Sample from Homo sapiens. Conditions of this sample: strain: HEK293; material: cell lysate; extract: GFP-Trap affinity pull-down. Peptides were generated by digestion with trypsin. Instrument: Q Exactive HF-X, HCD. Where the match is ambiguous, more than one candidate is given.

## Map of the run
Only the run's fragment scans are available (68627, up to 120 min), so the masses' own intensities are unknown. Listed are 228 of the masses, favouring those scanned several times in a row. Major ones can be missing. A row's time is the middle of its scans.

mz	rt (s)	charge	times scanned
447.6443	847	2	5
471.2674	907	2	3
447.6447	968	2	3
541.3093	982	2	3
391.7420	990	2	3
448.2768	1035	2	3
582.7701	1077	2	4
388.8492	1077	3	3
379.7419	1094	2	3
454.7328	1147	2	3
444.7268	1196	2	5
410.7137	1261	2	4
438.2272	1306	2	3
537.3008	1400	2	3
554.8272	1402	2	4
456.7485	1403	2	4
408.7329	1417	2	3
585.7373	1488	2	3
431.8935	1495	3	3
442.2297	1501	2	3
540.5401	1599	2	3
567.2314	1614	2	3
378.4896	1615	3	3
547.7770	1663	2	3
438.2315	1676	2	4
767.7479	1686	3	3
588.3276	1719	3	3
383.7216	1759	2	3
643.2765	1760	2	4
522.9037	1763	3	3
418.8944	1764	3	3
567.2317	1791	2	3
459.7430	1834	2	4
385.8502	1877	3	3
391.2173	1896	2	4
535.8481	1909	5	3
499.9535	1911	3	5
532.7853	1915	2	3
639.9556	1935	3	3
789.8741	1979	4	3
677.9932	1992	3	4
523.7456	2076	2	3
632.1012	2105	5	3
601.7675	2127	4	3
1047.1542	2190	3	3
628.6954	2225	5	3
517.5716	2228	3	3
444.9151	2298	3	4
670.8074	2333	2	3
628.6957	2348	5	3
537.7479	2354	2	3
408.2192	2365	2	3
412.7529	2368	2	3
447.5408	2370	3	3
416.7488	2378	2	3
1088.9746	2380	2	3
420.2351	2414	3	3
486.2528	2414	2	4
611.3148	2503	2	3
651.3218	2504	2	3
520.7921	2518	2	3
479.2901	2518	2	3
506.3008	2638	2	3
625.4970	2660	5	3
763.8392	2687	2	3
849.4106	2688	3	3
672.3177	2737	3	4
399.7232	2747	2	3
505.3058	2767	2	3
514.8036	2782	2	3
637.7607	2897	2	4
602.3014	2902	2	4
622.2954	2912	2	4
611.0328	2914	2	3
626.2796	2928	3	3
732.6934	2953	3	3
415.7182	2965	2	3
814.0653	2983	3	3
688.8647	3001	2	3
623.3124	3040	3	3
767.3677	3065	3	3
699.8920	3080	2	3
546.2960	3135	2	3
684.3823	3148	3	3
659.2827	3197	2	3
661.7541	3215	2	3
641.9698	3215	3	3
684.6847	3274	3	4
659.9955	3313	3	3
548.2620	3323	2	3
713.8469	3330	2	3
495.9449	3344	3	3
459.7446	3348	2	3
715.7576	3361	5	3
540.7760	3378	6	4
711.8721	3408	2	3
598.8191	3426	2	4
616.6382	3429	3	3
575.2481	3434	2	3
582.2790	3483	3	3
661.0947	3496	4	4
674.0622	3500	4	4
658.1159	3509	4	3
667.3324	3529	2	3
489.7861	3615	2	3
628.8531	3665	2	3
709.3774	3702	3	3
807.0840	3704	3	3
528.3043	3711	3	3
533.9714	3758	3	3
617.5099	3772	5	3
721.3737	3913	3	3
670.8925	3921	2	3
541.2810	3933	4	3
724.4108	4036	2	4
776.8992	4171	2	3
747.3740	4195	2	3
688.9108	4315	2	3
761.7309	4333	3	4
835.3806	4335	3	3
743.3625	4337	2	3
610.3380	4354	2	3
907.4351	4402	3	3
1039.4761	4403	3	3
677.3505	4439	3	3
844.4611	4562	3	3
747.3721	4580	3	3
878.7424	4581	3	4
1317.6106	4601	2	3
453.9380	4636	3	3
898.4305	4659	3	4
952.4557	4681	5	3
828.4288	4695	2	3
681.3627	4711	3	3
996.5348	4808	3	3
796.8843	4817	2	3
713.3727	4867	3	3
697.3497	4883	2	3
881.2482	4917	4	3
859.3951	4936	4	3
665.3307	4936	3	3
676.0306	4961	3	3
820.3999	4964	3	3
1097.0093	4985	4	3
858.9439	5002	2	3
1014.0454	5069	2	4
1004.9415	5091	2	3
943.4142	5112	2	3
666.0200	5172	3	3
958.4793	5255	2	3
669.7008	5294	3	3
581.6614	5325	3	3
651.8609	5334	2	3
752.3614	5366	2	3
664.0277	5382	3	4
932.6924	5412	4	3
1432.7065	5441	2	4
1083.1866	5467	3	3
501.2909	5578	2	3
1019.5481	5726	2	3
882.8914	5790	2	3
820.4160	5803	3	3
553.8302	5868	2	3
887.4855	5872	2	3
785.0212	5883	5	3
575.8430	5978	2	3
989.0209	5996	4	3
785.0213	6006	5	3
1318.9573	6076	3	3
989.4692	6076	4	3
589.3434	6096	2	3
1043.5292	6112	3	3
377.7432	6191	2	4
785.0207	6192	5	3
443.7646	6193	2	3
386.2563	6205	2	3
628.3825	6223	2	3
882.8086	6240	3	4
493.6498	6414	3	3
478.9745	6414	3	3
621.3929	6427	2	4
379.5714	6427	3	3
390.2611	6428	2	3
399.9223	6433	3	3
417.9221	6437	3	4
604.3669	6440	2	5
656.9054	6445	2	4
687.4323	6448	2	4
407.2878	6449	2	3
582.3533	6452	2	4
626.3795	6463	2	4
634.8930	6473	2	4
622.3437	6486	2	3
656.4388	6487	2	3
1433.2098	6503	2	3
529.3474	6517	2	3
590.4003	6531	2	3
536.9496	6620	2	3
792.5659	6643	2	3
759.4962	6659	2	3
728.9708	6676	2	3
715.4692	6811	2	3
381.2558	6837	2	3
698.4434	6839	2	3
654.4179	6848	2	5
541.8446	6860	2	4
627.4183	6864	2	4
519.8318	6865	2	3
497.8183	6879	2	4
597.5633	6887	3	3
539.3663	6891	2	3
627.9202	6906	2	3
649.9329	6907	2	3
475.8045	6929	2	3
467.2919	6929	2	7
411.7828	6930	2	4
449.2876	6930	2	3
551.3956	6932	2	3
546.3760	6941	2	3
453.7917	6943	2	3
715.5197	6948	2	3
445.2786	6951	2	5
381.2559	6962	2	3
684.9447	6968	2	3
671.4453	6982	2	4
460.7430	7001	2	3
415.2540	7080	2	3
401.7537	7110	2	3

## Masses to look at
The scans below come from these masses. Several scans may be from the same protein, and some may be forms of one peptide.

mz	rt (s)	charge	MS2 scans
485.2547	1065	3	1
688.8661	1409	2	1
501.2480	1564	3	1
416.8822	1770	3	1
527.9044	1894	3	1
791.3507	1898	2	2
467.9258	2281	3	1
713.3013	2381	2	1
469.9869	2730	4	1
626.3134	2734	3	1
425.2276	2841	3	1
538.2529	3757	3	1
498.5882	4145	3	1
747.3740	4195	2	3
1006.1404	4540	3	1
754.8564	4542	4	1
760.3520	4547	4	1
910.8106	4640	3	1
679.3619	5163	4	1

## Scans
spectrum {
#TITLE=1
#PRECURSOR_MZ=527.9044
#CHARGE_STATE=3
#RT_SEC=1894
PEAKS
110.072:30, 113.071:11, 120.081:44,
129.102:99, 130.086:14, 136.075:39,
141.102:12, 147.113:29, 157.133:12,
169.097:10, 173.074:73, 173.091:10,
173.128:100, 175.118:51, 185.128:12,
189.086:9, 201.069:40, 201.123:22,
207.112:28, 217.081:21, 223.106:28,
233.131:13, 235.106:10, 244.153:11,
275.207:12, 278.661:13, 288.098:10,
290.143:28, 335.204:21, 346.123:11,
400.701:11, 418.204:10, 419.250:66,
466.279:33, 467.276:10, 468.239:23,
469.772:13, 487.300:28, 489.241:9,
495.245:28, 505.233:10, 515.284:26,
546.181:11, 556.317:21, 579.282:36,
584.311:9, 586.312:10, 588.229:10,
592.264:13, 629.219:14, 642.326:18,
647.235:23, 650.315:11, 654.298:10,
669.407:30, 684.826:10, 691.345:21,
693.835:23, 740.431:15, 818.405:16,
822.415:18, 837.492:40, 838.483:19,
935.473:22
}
Fragment annotation: 175.118 -> y1, 487.300 -> y4, 244.153 -> y4^2, 654.298 -> y5, 935.473 -> y8, 468.239 -> y8^2, 201.069 -> b2, 288.098 -> b3, 546.181 -> b5, 647.235 -> b6, 556.317 -> y5-98, 278.661 -> y5-98^2, 669.407 -> y6-98, 335.204 -> y6-98^2, 740.431 -> y7-98, 837.492 -> y8-98, 419.250 -> y8-98^2, 469.772 -> y9-98^2, 642.326 -> y12-98^2, 693.835 -> y13-98^2, 629.219 -> b6-18, 173.074 -> a2, 495.245 -> p-98^3, 141.102 -> int PA-28, 157.133 -> int AI-28, 169.097 -> int PA, 185.128 -> int AI, 189.086 -> int SE-28, 217.081 -> int SE, 346.123 -> int SEE
Proposed sequence: PCSEETPAIS[Phospho]PSKR
Certainty: near certain

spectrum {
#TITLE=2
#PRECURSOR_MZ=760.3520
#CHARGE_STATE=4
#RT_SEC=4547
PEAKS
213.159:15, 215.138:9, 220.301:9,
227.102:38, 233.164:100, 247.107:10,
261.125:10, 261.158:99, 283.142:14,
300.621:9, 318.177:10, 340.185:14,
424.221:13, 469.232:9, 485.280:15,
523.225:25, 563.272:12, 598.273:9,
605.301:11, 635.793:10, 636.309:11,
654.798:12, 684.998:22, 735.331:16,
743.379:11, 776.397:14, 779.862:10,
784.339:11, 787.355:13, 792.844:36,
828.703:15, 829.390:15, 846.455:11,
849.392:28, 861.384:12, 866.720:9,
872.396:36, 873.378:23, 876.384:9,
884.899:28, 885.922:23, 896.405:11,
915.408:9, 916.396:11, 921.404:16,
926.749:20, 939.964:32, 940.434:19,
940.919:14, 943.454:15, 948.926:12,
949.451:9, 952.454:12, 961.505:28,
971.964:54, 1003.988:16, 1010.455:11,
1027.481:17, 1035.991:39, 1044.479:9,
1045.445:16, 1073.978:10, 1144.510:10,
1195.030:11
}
Fragment annotation: 318.177 -> y3, 563.272 -> y6, 735.331 -> y15^2, 792.844 -> y16^2, 849.392 -> y17^2, 884.899 -> y18^2, 948.926 -> y19^2, 1073.978 -> y21^2, 1195.030 -> y23^2, 872.396 -> y25^3, 926.749 -> y26^3, 261.158 -> b2, 424.221 -> b3, 1035.991 -> b17^2, 784.339 -> y16-17^2, 876.384 -> y18-17^2, 940.434 -> y19-17^2, 1027.481 -> b17-17^2, 233.164 -> a2, 227.102 -> int PE, 340.185 -> int PEI
Proposed sequence: IFYPEIEEVQALDDTERGSGGFGSTGKN, carrying a sodium ion in place of a proton (+21.982 Da) at an undetermined site
Certainty: toss-up

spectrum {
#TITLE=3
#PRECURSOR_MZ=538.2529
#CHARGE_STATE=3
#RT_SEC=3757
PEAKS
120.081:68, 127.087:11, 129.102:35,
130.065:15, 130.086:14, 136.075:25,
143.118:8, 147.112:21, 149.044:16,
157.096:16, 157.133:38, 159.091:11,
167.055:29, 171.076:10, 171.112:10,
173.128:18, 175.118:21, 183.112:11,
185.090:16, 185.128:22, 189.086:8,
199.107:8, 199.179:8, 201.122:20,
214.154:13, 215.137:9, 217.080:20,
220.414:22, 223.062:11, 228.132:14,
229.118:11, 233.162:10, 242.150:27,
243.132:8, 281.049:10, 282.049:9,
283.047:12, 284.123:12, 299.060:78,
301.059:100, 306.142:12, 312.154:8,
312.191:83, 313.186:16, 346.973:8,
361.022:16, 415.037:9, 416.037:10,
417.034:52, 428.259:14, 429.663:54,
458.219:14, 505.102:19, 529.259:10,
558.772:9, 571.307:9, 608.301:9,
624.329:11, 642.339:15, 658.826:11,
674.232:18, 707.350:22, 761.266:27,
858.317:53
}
Fragment annotation: 175.118 -> y1, 674.232 -> y5, 761.266 -> y6, 858.317 -> y7, 429.663 -> y7^2, 217.080 -> b2, 458.219 -> b4, 571.307 -> b5, 642.339 -> b6, 312.154 -> b3-18, 624.329 -> b6-18, 189.086 -> a2, 313.186 -> int QIA, 136.075 -> immonium Y
Proposed sequence: TDIQIALPSGC[Cysteinyl]YGR
Certainty: very likely

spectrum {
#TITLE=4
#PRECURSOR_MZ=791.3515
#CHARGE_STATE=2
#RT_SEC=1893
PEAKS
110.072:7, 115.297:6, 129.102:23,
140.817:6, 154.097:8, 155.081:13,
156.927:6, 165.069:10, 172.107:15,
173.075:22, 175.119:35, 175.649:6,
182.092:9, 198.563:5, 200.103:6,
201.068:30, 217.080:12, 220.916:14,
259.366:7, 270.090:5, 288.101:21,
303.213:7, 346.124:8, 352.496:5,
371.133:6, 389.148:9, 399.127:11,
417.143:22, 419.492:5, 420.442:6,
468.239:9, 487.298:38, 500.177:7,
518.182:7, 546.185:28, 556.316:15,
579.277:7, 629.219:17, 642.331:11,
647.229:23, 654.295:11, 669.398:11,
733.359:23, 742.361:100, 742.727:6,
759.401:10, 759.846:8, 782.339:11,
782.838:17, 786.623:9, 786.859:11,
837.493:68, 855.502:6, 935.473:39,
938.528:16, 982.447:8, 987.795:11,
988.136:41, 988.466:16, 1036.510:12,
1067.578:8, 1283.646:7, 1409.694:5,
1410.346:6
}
Same neutral mass as scan 1, in a different charge state and at about the same time. The peaks in common include that scan's b3, b5, b6, y1, y4, y5, y8 and y8^2.
Fragment annotation: 175.119 -> y1, 303.213 -> y2, 487.298 -> y4, 654.295 -> y5, 935.473 -> y8, 468.239 -> y8^2, 1036.510 -> y9, 201.068 -> b2, 288.101 -> b3, 417.143 -> b4, 546.185 -> b5, 647.229 -> b6, 556.316 -> y5-98, 669.398 -> y6-98, 837.493 -> y8-98, 938.528 -> y9-98, 1067.578 -> y10-98, 1283.646 -> y12-98, 642.331 -> y12-98^2, 270.090 -> b3-18, 399.127 -> b4-18, 629.219 -> b6-18, 173.075 -> a2, 389.148 -> a4, 742.361 -> p-98^2, 782.339 -> p-18^2, 782.838 -> p-17^2, 217.080 -> int SE, 346.124 -> int SEE
Proposed sequence: PCSEETPAIS[Phospho]PSKR
Certainty: near certain

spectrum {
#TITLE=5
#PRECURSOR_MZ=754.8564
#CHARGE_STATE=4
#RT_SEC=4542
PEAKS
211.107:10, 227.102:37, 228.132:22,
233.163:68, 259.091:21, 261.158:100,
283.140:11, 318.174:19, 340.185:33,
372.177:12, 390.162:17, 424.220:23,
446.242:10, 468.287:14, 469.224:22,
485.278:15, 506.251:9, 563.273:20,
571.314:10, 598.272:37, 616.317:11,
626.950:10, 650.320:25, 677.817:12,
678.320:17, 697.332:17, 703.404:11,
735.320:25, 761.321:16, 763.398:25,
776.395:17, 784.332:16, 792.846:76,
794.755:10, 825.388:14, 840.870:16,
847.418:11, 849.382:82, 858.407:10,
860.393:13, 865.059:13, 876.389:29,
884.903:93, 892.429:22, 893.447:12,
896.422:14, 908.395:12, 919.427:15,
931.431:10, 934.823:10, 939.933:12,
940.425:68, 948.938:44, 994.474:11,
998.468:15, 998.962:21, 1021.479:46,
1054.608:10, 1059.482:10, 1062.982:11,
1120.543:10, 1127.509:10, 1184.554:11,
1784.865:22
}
Fragment annotation: 318.174 -> y3, 506.251 -> y5, 563.273 -> y6, 677.817 -> y14^2, 735.320 -> y15^2, 792.846 -> y16^2, 849.382 -> y17^2, 884.903 -> y18^2, 948.938 -> y19^2, 998.468 -> y20^2, 1062.982 -> y21^2, 1127.509 -> y22^2, 865.059 -> y25^3, 919.427 -> y26^3, 261.158 -> b2, 424.220 -> b3, 650.320 -> b5, 763.398 -> b6, 892.429 -> b7, 1021.479 -> b8, 1120.543 -> b9, 784.332 -> y16-17^2, 840.870 -> y17-17^2, 876.389 -> y18-17^2, 939.933 -> y19-18^2, 940.425 -> y19-17^2, 233.163 -> a2, 227.102 -> int PE, 228.132 -> int VQ, 259.091 -> int EE, 340.185 -> int PEI, 372.177 -> int EIE, 390.162 -> int YPE, 469.224 -> int PEIE, 598.272 -> int PEIEE, 697.332 -> int PEIEEV, 678.320 -> y14^2 13C, 998.962 -> y20^2 13C
Proposed sequence: IFYPEIEEVQALDDTERGSGGFGSTGKN
Certainty: near certain

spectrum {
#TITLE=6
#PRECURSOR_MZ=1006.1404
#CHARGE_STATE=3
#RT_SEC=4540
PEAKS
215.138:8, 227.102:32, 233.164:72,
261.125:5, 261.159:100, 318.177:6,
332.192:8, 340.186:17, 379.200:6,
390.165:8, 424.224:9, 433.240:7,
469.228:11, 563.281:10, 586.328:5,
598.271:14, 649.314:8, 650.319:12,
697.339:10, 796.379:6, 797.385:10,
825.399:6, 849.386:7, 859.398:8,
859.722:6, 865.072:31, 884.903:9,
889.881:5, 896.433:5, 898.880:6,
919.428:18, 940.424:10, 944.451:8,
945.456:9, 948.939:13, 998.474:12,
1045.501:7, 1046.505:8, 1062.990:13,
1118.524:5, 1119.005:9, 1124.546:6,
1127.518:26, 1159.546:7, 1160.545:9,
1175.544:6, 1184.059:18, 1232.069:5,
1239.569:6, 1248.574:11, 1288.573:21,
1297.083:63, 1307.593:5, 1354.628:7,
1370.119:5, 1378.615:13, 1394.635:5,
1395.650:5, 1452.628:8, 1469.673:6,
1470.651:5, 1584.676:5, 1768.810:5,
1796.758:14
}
Same neutral mass as scan 5, at another charge and at about the same time. Shared peaks include that scan's y17^2, y18^2, y19^2, y20^2, y21^2, y22^2, y25^3 and y26^3.
Fragment annotation: 318.177 -> y3, 563.281 -> y6, 1124.546 -> y12, 1354.628 -> y14, 1469.673 -> y15, 1584.676 -> y16, 849.386 -> y17^2, 1768.810 -> y18, 884.903 -> y18^2, 948.939 -> y19^2, 998.474 -> y20^2, 1062.990 -> y21^2, 1127.518 -> y22^2, 1184.059 -> y23^2, 1248.574 -> y24^2, 1297.083 -> y25^2, 865.072 -> y25^3, 919.428 -> y26^3, 261.159 -> b2, 424.224 -> b3, 650.319 -> b5, 1378.615 -> b26^2, 1452.628 -> y15-17, 940.424 -> y19-17^2, 1118.524 -> y22-18^2, 1119.005 -> y22-17^2, 1175.544 -> y23-17^2, 1239.569 -> y24-18^2, 1288.573 -> y25-17^2, 1370.119 -> b26-17^2, 233.164 -> a2, 227.102 -> int PE, 261.125 -> int YP, 340.186 -> int PEI, 390.165 -> int YPE, 469.228 -> int PEIE, 598.271 -> int PEIEE, 697.339 -> int PEIEEV
Proposed sequence: IFYPEIEEVQALDDTERGSGGFGSTGKN
Certainty: near certain

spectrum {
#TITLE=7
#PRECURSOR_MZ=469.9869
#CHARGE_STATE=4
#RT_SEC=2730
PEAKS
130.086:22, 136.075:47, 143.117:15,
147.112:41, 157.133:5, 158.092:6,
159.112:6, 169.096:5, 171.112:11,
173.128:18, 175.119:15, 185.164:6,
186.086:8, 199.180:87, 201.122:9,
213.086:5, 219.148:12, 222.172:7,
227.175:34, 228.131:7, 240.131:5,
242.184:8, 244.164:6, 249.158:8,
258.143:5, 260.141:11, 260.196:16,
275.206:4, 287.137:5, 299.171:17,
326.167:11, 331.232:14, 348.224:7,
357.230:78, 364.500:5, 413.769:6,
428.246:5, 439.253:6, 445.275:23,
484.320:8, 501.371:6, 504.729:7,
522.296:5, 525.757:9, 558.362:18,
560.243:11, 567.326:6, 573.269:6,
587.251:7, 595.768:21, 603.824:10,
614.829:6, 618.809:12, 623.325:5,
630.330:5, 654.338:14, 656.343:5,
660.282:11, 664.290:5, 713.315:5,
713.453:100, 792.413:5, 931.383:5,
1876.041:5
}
Fragment annotation: 147.112 -> y1, 260.196 -> y2, 331.232 -> y3, 445.275 -> y4, 558.362 -> y5, 614.829 -> y11^2, 260.141 -> b2, 560.243 -> b9^2, 595.768 -> b10^2, 660.282 -> b11^2, 130.086 -> y1-17, 242.184 -> y2-18, 428.246 -> y4-17, 587.251 -> b10-17^2, 299.171 -> int LNA
Proposed sequence: MKEEMDRAQAELNALK
Certainty: near certain

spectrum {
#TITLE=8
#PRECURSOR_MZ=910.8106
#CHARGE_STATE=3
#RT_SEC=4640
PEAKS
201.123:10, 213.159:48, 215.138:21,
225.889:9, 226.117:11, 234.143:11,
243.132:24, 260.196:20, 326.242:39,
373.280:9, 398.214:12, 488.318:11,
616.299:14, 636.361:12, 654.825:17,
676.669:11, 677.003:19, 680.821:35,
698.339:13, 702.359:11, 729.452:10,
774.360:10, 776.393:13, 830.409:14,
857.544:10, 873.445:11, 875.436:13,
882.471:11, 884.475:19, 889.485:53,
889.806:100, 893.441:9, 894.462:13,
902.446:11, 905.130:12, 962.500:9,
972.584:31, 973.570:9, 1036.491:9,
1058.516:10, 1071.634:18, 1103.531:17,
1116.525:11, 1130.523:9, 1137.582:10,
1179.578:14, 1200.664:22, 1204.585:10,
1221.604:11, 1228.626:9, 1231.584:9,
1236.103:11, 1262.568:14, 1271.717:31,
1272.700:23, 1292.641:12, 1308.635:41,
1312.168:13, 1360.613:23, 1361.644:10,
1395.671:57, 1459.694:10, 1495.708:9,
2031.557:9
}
Fragment annotation: 260.196 -> y2, 373.280 -> y3, 729.452 -> y6, 857.544 -> y7, 972.584 -> y8, 1071.634 -> y9, 1200.664 -> y10, 1271.717 -> y11, 636.361 -> y11^2, 243.132 -> b2, 875.436 -> b7, 1103.531 -> b9, 1231.584 -> b10, 616.299 -> b10^2, 680.821 -> b11^2, 1459.694 -> b12, 830.409 -> b14^2, 1058.516 -> b18^2, 1179.578 -> b20^2, 1236.103 -> b21^2, 1292.641 -> b22^2, 215.138 -> a2, 905.130 -> p-17^3
Proposed sequence: LEEM[Oxidation]VTRLDQEVAEVDKNIELLK
Certainty: near certain

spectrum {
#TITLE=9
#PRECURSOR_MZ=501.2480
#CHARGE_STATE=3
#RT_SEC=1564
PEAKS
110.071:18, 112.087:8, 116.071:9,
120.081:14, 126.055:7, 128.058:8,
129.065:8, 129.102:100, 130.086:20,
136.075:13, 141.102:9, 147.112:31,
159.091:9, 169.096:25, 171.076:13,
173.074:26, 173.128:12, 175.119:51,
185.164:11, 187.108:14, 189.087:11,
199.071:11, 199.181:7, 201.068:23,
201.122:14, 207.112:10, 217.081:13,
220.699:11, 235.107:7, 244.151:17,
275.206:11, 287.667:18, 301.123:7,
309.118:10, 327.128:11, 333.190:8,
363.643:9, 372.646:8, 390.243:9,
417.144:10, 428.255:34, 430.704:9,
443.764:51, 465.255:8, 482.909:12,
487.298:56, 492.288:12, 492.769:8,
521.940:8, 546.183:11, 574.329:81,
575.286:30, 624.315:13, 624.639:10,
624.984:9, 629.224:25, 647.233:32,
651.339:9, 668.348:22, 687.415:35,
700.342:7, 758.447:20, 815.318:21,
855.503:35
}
Compared with scan 4, this peptide measures about 79.97 Da lighter. The peaks in common include that scan's b2, b4, b5, b6, y1 and y4. Shifted by that mass, divided by the ion's charge: scan 4's y5 to 574.329, y8 to 855.503, y8^2 to 428.255.
Fragment annotation: 175.119 -> y1, 390.243 -> y3, 487.298 -> y4, 244.151 -> y4^2, 574.329 -> y5, 287.667 -> y5^2, 687.415 -> y6, 758.447 -> y7, 855.503 -> y8, 428.255 -> y8^2, 651.339 -> y12^2, 201.068 -> b2, 417.144 -> b4, 546.183 -> b5, 647.233 -> b6, 815.318 -> b8, 629.224 -> b6-18, 173.074 -> a2, 141.102 -> int PA-28, 169.096 -> int PA, 173.128 -> int IS-28, 189.087 -> int SE-28, 199.071 -> int SE-18, 201.122 -> int IS, 217.081 -> int SE, 112.087 -> immonium R-17
Proposed sequence: PCSEETPAISPSKR
Certainty: near certain

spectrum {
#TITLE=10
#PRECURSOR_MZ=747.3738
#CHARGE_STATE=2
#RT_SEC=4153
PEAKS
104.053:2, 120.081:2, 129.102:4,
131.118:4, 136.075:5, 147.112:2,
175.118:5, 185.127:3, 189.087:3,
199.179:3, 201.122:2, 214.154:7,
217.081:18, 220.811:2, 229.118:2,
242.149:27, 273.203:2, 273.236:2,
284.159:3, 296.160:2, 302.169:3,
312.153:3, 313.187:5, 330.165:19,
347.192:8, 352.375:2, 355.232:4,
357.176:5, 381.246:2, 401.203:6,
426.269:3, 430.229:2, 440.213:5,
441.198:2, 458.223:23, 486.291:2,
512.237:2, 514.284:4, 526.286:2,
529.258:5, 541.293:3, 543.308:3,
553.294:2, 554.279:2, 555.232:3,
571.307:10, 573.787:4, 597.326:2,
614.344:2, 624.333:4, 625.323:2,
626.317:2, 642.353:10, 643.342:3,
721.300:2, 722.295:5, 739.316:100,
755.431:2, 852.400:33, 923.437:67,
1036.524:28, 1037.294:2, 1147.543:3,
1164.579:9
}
Relative to scan 3, this peptide measures about 119.00 Da lighter. Shared peaks include scan 3's b2, b4, b5 and y1. Shifted by that mass: scan 3's y5 to 555.232, y7 to 739.316.
Fragment annotation: 175.118 -> y1, 555.232 -> y5, 739.316 -> y7, 852.400 -> y8, 923.437 -> y9, 1036.524 -> y10, 1164.579 -> y11, 217.081 -> b2, 330.165 -> b3, 458.223 -> b4, 571.307 -> b5, 755.431 -> b7, 721.300 -> y7-18, 722.295 -> y7-17, 1147.543 -> y11-17, 573.787 -> y11-18^2, 312.153 -> b3-18, 440.213 -> b4-18, 441.198 -> b4-17, 553.294 -> b5-18, 554.279 -> b5-17, 624.333 -> b6-18, 625.323 -> b6-17, 189.087 -> a2, 302.169 -> a3, 430.229 -> a4, 543.308 -> a5, 185.127 -> int IA, 201.122 -> int DI-28, 214.154 -> int IQ-28, 229.118 -> int DI, 242.149 -> int IQ, 313.187 -> int QIA, 355.232 -> int IQI, 357.176 -> int DIQ, 426.269 -> int IQIA, 136.075 -> immonium Y
Proposed sequence: TDIQIALPSGCYGR
Certainty: near certain

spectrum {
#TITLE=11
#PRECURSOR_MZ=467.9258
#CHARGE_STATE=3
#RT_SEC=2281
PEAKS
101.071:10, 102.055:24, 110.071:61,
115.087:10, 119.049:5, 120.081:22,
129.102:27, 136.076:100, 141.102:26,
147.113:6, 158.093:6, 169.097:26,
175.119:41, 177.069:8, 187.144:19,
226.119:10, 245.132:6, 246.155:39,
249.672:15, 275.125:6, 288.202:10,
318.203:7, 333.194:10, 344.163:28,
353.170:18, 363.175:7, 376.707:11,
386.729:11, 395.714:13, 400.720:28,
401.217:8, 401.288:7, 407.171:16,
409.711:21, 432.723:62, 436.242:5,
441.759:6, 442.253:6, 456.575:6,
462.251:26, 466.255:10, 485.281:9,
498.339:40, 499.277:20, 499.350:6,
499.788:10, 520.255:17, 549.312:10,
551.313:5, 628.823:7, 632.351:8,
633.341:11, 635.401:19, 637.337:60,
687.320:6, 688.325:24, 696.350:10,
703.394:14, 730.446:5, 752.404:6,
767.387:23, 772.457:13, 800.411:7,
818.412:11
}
Fragment annotation: 175.119 -> y1, 407.171 -> y3, 520.255 -> y4, 633.341 -> y5, 551.313 -> y9^2, 637.337 -> y11^2, 441.759 -> b8^2, 158.093 -> y1-17, 628.823 -> y11-17^2, 169.097 -> b2-17, 752.404 -> b7-17, 376.707 -> b7-17^2, 462.251 -> p-17^3, 101.071 -> immonium Q, 102.055 -> immonium E
Proposed sequence: KGDRIAQLICER
Certainty: near certain
Probably mixed in: HLEHSTIIYEDPQHHPLLR (5+, m/z 467.84): 288.202 -> y2, 401.288 -> y3, 498.339 -> y4, 635.401 -> y5, 772.457 -> y6, 818.412 -> b7

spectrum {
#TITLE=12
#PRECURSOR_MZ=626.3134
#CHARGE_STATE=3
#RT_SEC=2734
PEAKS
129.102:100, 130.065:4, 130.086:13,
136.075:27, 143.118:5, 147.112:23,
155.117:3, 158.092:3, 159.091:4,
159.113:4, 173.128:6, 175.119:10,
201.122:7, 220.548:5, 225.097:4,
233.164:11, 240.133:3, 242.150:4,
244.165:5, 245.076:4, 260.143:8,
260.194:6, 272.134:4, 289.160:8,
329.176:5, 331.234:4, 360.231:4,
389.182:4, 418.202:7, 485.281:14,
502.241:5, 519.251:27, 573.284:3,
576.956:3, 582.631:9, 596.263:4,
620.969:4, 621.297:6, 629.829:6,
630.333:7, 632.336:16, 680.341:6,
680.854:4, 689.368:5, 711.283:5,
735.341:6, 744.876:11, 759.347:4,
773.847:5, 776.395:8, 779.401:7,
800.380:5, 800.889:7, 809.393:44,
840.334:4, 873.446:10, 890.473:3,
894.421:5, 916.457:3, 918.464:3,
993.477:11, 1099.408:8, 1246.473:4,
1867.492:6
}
The same neutral mass as scan 7, in a different charge state and at about the same time. Recurring here: scan 7's b2, y1, y2 and y3.
Fragment annotation: 147.112 -> y1, 260.194 -> y2, 331.234 -> y3, 744.876 -> y13^2, 809.393 -> y14^2, 873.446 -> y15^2, 582.631 -> y15^3, 260.143 -> b2, 389.182 -> b3, 773.847 -> b13^2, 129.102 -> y1-18, 130.086 -> y1-17, 800.889 -> y14-17^2, 800.380 -> b14-18^2
Proposed sequence: MKEEMDRAQAELNALK
Certainty: very likely
Probably mixed in: HSLEEDEGSDFITENR (3+, m/z 626.61): 175.119 -> y1, 225.097 -> b2, 289.160 -> y2, 418.202 -> y3, 519.251 -> y4, 596.263 -> b5, 632.336 -> y5, 779.401 -> y6, 840.334 -> b7, 1099.408 -> b10

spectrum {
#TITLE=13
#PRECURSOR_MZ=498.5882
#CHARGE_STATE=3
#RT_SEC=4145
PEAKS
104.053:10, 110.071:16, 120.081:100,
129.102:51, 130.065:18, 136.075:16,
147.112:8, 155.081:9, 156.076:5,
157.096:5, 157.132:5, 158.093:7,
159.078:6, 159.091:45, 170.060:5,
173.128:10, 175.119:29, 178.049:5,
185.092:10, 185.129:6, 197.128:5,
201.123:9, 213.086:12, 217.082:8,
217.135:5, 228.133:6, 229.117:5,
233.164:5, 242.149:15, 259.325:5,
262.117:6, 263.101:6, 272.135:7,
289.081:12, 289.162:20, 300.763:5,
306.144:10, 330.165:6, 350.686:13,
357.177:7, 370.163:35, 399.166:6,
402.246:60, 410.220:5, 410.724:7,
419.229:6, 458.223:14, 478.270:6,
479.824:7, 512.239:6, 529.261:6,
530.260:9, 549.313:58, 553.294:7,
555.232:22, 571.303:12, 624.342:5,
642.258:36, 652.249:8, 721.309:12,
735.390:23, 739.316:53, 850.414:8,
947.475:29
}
Same neutral mass as scan 10, at another charge and at about the same time. Recurring here: that scan's b2, b3, b4, b5, y1, y5 and y7.
Fragment annotation: 175.119 -> y1, 555.232 -> y5, 642.258 -> y6, 739.316 -> y7, 370.163 -> y7^2, 217.082 -> b2, 330.165 -> b3, 458.223 -> b4, 571.303 -> b5, 158.093 -> y1-17, 721.309 -> y7-18, 553.294 -> b5-18, 624.342 -> b6-18, 357.177 -> int DIQ, 136.075 -> immonium Y
Proposed sequence: TDIQIALPSGCYGR
Certainty: very likely

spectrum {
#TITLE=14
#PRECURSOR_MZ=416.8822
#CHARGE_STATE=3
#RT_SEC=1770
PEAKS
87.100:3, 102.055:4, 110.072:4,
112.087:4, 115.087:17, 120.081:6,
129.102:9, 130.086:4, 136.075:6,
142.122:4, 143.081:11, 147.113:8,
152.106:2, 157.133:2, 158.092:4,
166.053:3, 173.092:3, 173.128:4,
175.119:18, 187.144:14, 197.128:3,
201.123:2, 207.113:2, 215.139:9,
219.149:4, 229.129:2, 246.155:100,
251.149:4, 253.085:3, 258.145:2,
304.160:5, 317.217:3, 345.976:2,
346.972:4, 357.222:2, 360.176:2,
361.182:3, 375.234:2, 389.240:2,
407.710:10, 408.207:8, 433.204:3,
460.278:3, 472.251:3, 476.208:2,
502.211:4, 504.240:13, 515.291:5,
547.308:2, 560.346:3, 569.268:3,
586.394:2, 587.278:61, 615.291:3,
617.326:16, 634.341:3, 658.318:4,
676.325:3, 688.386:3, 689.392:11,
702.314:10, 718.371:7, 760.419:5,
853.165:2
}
Fragment annotation: 147.113 -> y1, 389.240 -> y3, 460.278 -> y4, 547.308 -> y5, 634.341 -> y6, 502.211 -> b4, 615.291 -> b5, 129.102 -> y1-18, 130.086 -> y1-17, 258.145 -> y2-18, 617.326 -> y6-17, 102.055 -> immonium E
Proposed sequence: KDEELSSALEK
Certainty: very likely

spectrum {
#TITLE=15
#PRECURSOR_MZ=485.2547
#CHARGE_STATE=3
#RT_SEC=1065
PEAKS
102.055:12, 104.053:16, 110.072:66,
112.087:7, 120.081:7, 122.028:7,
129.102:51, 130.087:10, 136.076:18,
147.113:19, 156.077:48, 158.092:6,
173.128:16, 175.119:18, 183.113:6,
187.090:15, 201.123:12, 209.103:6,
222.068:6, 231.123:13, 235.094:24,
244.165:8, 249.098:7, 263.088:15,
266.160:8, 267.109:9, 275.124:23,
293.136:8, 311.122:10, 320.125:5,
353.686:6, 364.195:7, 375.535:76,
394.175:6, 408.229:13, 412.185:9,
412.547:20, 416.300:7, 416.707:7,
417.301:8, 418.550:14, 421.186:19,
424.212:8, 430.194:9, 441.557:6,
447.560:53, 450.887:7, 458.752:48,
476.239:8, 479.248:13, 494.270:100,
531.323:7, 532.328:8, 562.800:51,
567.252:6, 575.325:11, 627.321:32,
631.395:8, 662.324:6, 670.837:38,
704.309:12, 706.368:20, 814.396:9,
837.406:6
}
Fragment annotation: 175.119 -> y1, 408.229 -> y8^2, 458.752 -> y9^2, 494.270 -> y10^2, 562.800 -> y11^2, 375.535 -> y11^3, 627.321 -> y12^2, 418.550 -> y12^3, 670.837 -> y13^2, 447.560 -> y13^3, 201.123 -> b2, 158.092 -> y1-17, 364.195 -> y7-17^2, 662.324 -> y13-17^2, 183.113 -> b2-18, 173.128 -> a2, 479.248 -> p-18^3, 102.055 -> immonium E, 110.072 -> immonium H, 112.087 -> immonium R-17
Proposed sequence: LSEHATAPTRGSAR
Certainty: near certain

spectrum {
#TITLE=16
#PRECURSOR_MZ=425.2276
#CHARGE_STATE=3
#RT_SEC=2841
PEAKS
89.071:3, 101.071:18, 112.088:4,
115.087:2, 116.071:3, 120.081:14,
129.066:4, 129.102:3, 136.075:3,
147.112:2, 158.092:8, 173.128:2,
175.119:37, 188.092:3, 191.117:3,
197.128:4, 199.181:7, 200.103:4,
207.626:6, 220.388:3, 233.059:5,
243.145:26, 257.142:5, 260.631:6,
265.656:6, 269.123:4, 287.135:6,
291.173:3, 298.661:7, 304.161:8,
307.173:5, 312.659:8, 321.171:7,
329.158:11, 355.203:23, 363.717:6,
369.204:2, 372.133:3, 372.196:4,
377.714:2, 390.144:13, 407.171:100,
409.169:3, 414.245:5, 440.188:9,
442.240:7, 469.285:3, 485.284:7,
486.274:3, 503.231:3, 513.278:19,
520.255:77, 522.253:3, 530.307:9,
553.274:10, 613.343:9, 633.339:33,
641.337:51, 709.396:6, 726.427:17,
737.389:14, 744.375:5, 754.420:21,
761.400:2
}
Compared with scan 11, this peptide measures about 128.09 Da lighter. Shared peaks include that scan's y1, y3, y4 and y5. Shifted by that mass, divided by the ion's charge: that scan's b8^2 to 377.714 (b7^2 here).
Fragment annotation: 175.119 -> y1, 304.161 -> y2, 407.171 -> y3, 520.255 -> y4, 260.631 -> y4^2, 633.339 -> y5, 761.400 -> y6, 329.158 -> b3, 442.240 -> b4, 513.278 -> b5, 257.142 -> b5^2, 641.337 -> b6, 321.171 -> b6^2, 754.420 -> b7, 377.714 -> b7^2, 158.092 -> y1-17, 287.135 -> y2-17, 390.144 -> y3-17, 503.231 -> y4-17, 744.375 -> y6-17, 372.196 -> y6-18^2, 312.659 -> b6-17^2, 737.389 -> b7-17, 369.204 -> b7-17^2, 414.245 -> a4, 485.284 -> a5, 613.343 -> a6, 726.427 -> a7, 200.103 -> int AQ, 233.059 -> int CE, 469.285 -> int RIAQ, 101.071 -> immonium Q, 112.088 -> immonium R-17
Proposed sequence: GDRIAQLICER
Certainty: near certain

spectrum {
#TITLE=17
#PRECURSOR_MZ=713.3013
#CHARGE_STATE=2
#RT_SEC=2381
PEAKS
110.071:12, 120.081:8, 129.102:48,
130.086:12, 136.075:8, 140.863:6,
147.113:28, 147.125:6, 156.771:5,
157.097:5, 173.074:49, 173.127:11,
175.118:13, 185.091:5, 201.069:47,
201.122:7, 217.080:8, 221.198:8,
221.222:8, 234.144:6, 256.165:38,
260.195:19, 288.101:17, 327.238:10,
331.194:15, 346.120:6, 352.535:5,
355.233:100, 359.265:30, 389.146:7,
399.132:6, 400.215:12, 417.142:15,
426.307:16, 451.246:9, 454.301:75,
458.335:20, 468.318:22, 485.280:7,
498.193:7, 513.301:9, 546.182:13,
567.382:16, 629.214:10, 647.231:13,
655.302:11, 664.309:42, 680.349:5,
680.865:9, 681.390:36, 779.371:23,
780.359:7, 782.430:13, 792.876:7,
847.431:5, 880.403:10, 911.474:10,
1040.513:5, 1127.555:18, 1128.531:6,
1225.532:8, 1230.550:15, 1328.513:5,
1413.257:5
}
Compared with scan 4, this peptide measures about 156.10 Da lighter. The peaks in common include that scan's b2, b3, b4, b5 and b6. Shifted by that mass: that scan's y2 to 147.113 (y1 here), y4 to 331.194 (y3 here), y5 to 498.193 (y4 here), y8 to 779.371 (y7 here), y9 to 880.403 (y8 here).
Fragment annotation: 147.113 -> y1, 234.144 -> y2, 331.194 -> y3, 498.193 -> y4, 779.371 -> y7, 880.403 -> y8, 1225.532 -> y11, 201.069 -> b2, 288.101 -> b3, 417.142 -> b4, 546.182 -> b5, 647.231 -> b6, 129.102 -> y1-18, 130.086 -> y1-17, 400.215 -> y4-98, 513.301 -> y5-98, 681.390 -> y7-98, 782.430 -> y8-98, 911.474 -> y9-98, 1040.513 -> y10-98, 1127.555 -> y11-98, 1230.550 -> y12-98, 399.132 -> b4-18, 629.214 -> b6-18, 173.074 -> a2, 389.146 -> a4, 664.309 -> p-98^2, 157.097 -> int PS-28, 185.091 -> int PS, 217.080 -> int SE, 346.120 -> int SEE
Proposed sequence: PCSEETPAIS[Phospho]PSK
Certainty: near certain

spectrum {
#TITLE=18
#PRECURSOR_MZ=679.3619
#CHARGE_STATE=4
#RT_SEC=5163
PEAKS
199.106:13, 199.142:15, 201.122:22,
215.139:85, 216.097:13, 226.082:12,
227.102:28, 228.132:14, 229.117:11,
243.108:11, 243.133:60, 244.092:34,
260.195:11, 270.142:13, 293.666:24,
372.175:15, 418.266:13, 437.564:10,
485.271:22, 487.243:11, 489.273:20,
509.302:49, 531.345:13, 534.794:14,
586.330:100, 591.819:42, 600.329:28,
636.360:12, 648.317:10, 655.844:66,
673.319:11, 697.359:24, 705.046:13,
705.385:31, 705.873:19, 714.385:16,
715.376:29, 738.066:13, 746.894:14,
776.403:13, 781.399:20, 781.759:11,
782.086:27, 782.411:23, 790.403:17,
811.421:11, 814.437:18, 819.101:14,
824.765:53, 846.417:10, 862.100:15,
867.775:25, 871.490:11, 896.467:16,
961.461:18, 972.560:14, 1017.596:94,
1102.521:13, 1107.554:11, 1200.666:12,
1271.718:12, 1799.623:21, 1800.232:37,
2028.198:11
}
Compared with scan 8, this peptide measures about 15.99 Da lighter. Recurring here: that scan's b2, y2, y10, y11 and y11^2.
Fragment annotation: 260.195 -> y2, 972.560 -> y8, 1200.666 -> y10, 1271.718 -> y11, 636.360 -> y11^2, 814.437 -> y14^2, 705.046 -> y18^3, 738.066 -> y19^3, 781.759 -> y20^3, 824.765 -> y21^3, 867.775 -> y22^3, 243.133 -> b2, 372.175 -> b3, 781.399 -> b20^3, 819.101 -> b21^3, 215.139 -> a2, 485.271 -> int KNIE, 705.385 -> y18^3 13C
Proposed sequence: LEEMVTRLDQEVAEVDKNIELLK
Certainty: near certain

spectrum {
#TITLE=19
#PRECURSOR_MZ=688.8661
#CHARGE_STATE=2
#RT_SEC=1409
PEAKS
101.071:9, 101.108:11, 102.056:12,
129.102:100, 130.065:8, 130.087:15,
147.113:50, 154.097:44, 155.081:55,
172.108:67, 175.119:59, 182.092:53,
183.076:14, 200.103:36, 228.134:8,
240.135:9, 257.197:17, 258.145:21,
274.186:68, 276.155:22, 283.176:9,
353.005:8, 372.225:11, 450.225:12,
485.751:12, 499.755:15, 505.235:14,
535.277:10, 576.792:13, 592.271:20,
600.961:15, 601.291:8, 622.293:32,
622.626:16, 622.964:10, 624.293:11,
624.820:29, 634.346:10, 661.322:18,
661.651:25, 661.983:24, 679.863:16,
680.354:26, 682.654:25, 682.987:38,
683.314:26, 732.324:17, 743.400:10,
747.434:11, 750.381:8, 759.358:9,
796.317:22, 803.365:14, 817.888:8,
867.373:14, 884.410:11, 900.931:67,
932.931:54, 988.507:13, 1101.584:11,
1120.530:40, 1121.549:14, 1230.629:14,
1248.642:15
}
Against scan 14, the neutral mass is about 128.09 Da heavier. The peaks in common include scan 14's y1 and y6. Moved by the same mass: that scan's b5 to 743.400 (b6 here).
Fragment annotation: 147.113 -> y1, 276.155 -> y2, 634.346 -> y6, 747.434 -> y7, 1120.530 -> y10, 1248.642 -> y11, 624.820 -> y11^2, 257.197 -> b2, 372.225 -> b3, 743.400 -> b6, 988.507 -> b9, 1101.584 -> b10, 1230.629 -> b11, 129.102 -> y1-18, 130.087 -> y1-17, 258.145 -> y2-18, 450.225 -> b8-18^2, 485.751 -> b9-18^2, 101.108 -> a1, 679.863 -> p-18^2, 680.354 -> p-17^2, 102.056 -> immonium E
Proposed sequence: KKDEELSSALEK
Certainty: near certain

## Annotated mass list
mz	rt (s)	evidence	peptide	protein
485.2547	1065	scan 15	LSEHATAPTRGSAR	DUT
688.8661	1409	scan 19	KKDEELSSALEK	TSG101
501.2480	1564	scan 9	PCSEETPAISPSKR	a variant or close relative of DUT
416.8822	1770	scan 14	KDEELSSALEK	TSG101
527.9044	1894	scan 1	PCSEETPAIS[Phospho]PSKR	a variant or close relative of DUT
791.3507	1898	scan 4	PCSEETPAIS[Phospho]PSKR	a variant or close relative of DUT
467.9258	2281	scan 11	KGDRIAQLICER	DUT
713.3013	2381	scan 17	PCSEETPAIS[Phospho]PSK	a variant or close relative of DUT
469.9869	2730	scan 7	MKEEMDRAQAELNALK	TSG101
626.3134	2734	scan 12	MKEEMDRAQAELNALK	TSG101
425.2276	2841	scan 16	GDRIAQLICER	DUT
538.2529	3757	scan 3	TDIQIALPSGC[Cysteinyl]YGR	DUT
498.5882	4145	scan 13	TDIQIALPSGCYGR	DUT
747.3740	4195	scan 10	TDIQIALPSGCYGR	DUT
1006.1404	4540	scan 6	IFYPEIEEVQALDDTERGSGGFGSTGKN	DUT
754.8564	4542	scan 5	IFYPEIEEVQALDDTERGSGGFGSTGKN	DUT
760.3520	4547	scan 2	IFYPEIEEVQALDDTERGSGGFGSTGKN with a sodium ion in place of a proton (+21.982 Da) (unlocalised) (only a guess)	DUT, if the peptide is right
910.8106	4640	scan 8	LEEM[Oxidation]VTRLDQEVAEVDKNIELLK	TSG101
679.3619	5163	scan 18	LEEMVTRLDQEVAEVDKNIELLK	TSG101

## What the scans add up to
- Scans 1, 3, 4, 5, 6, 9, 10, 11, 13, 15, 16 and 17: 7 peptides of Deoxyuridine 5'-triphosphate nucleotidohydrolase, mitochondrial (DUT, P33316) or of its close relatives. Scan 2 may belong here too.
- Scans 7, 8, 12, 14, 18 and 19: 4 peptides of Tumor susceptibility gene 101 protein (TSG101, Q99816). These scans cover residues 242-257 and 270-304 of its 390 residues.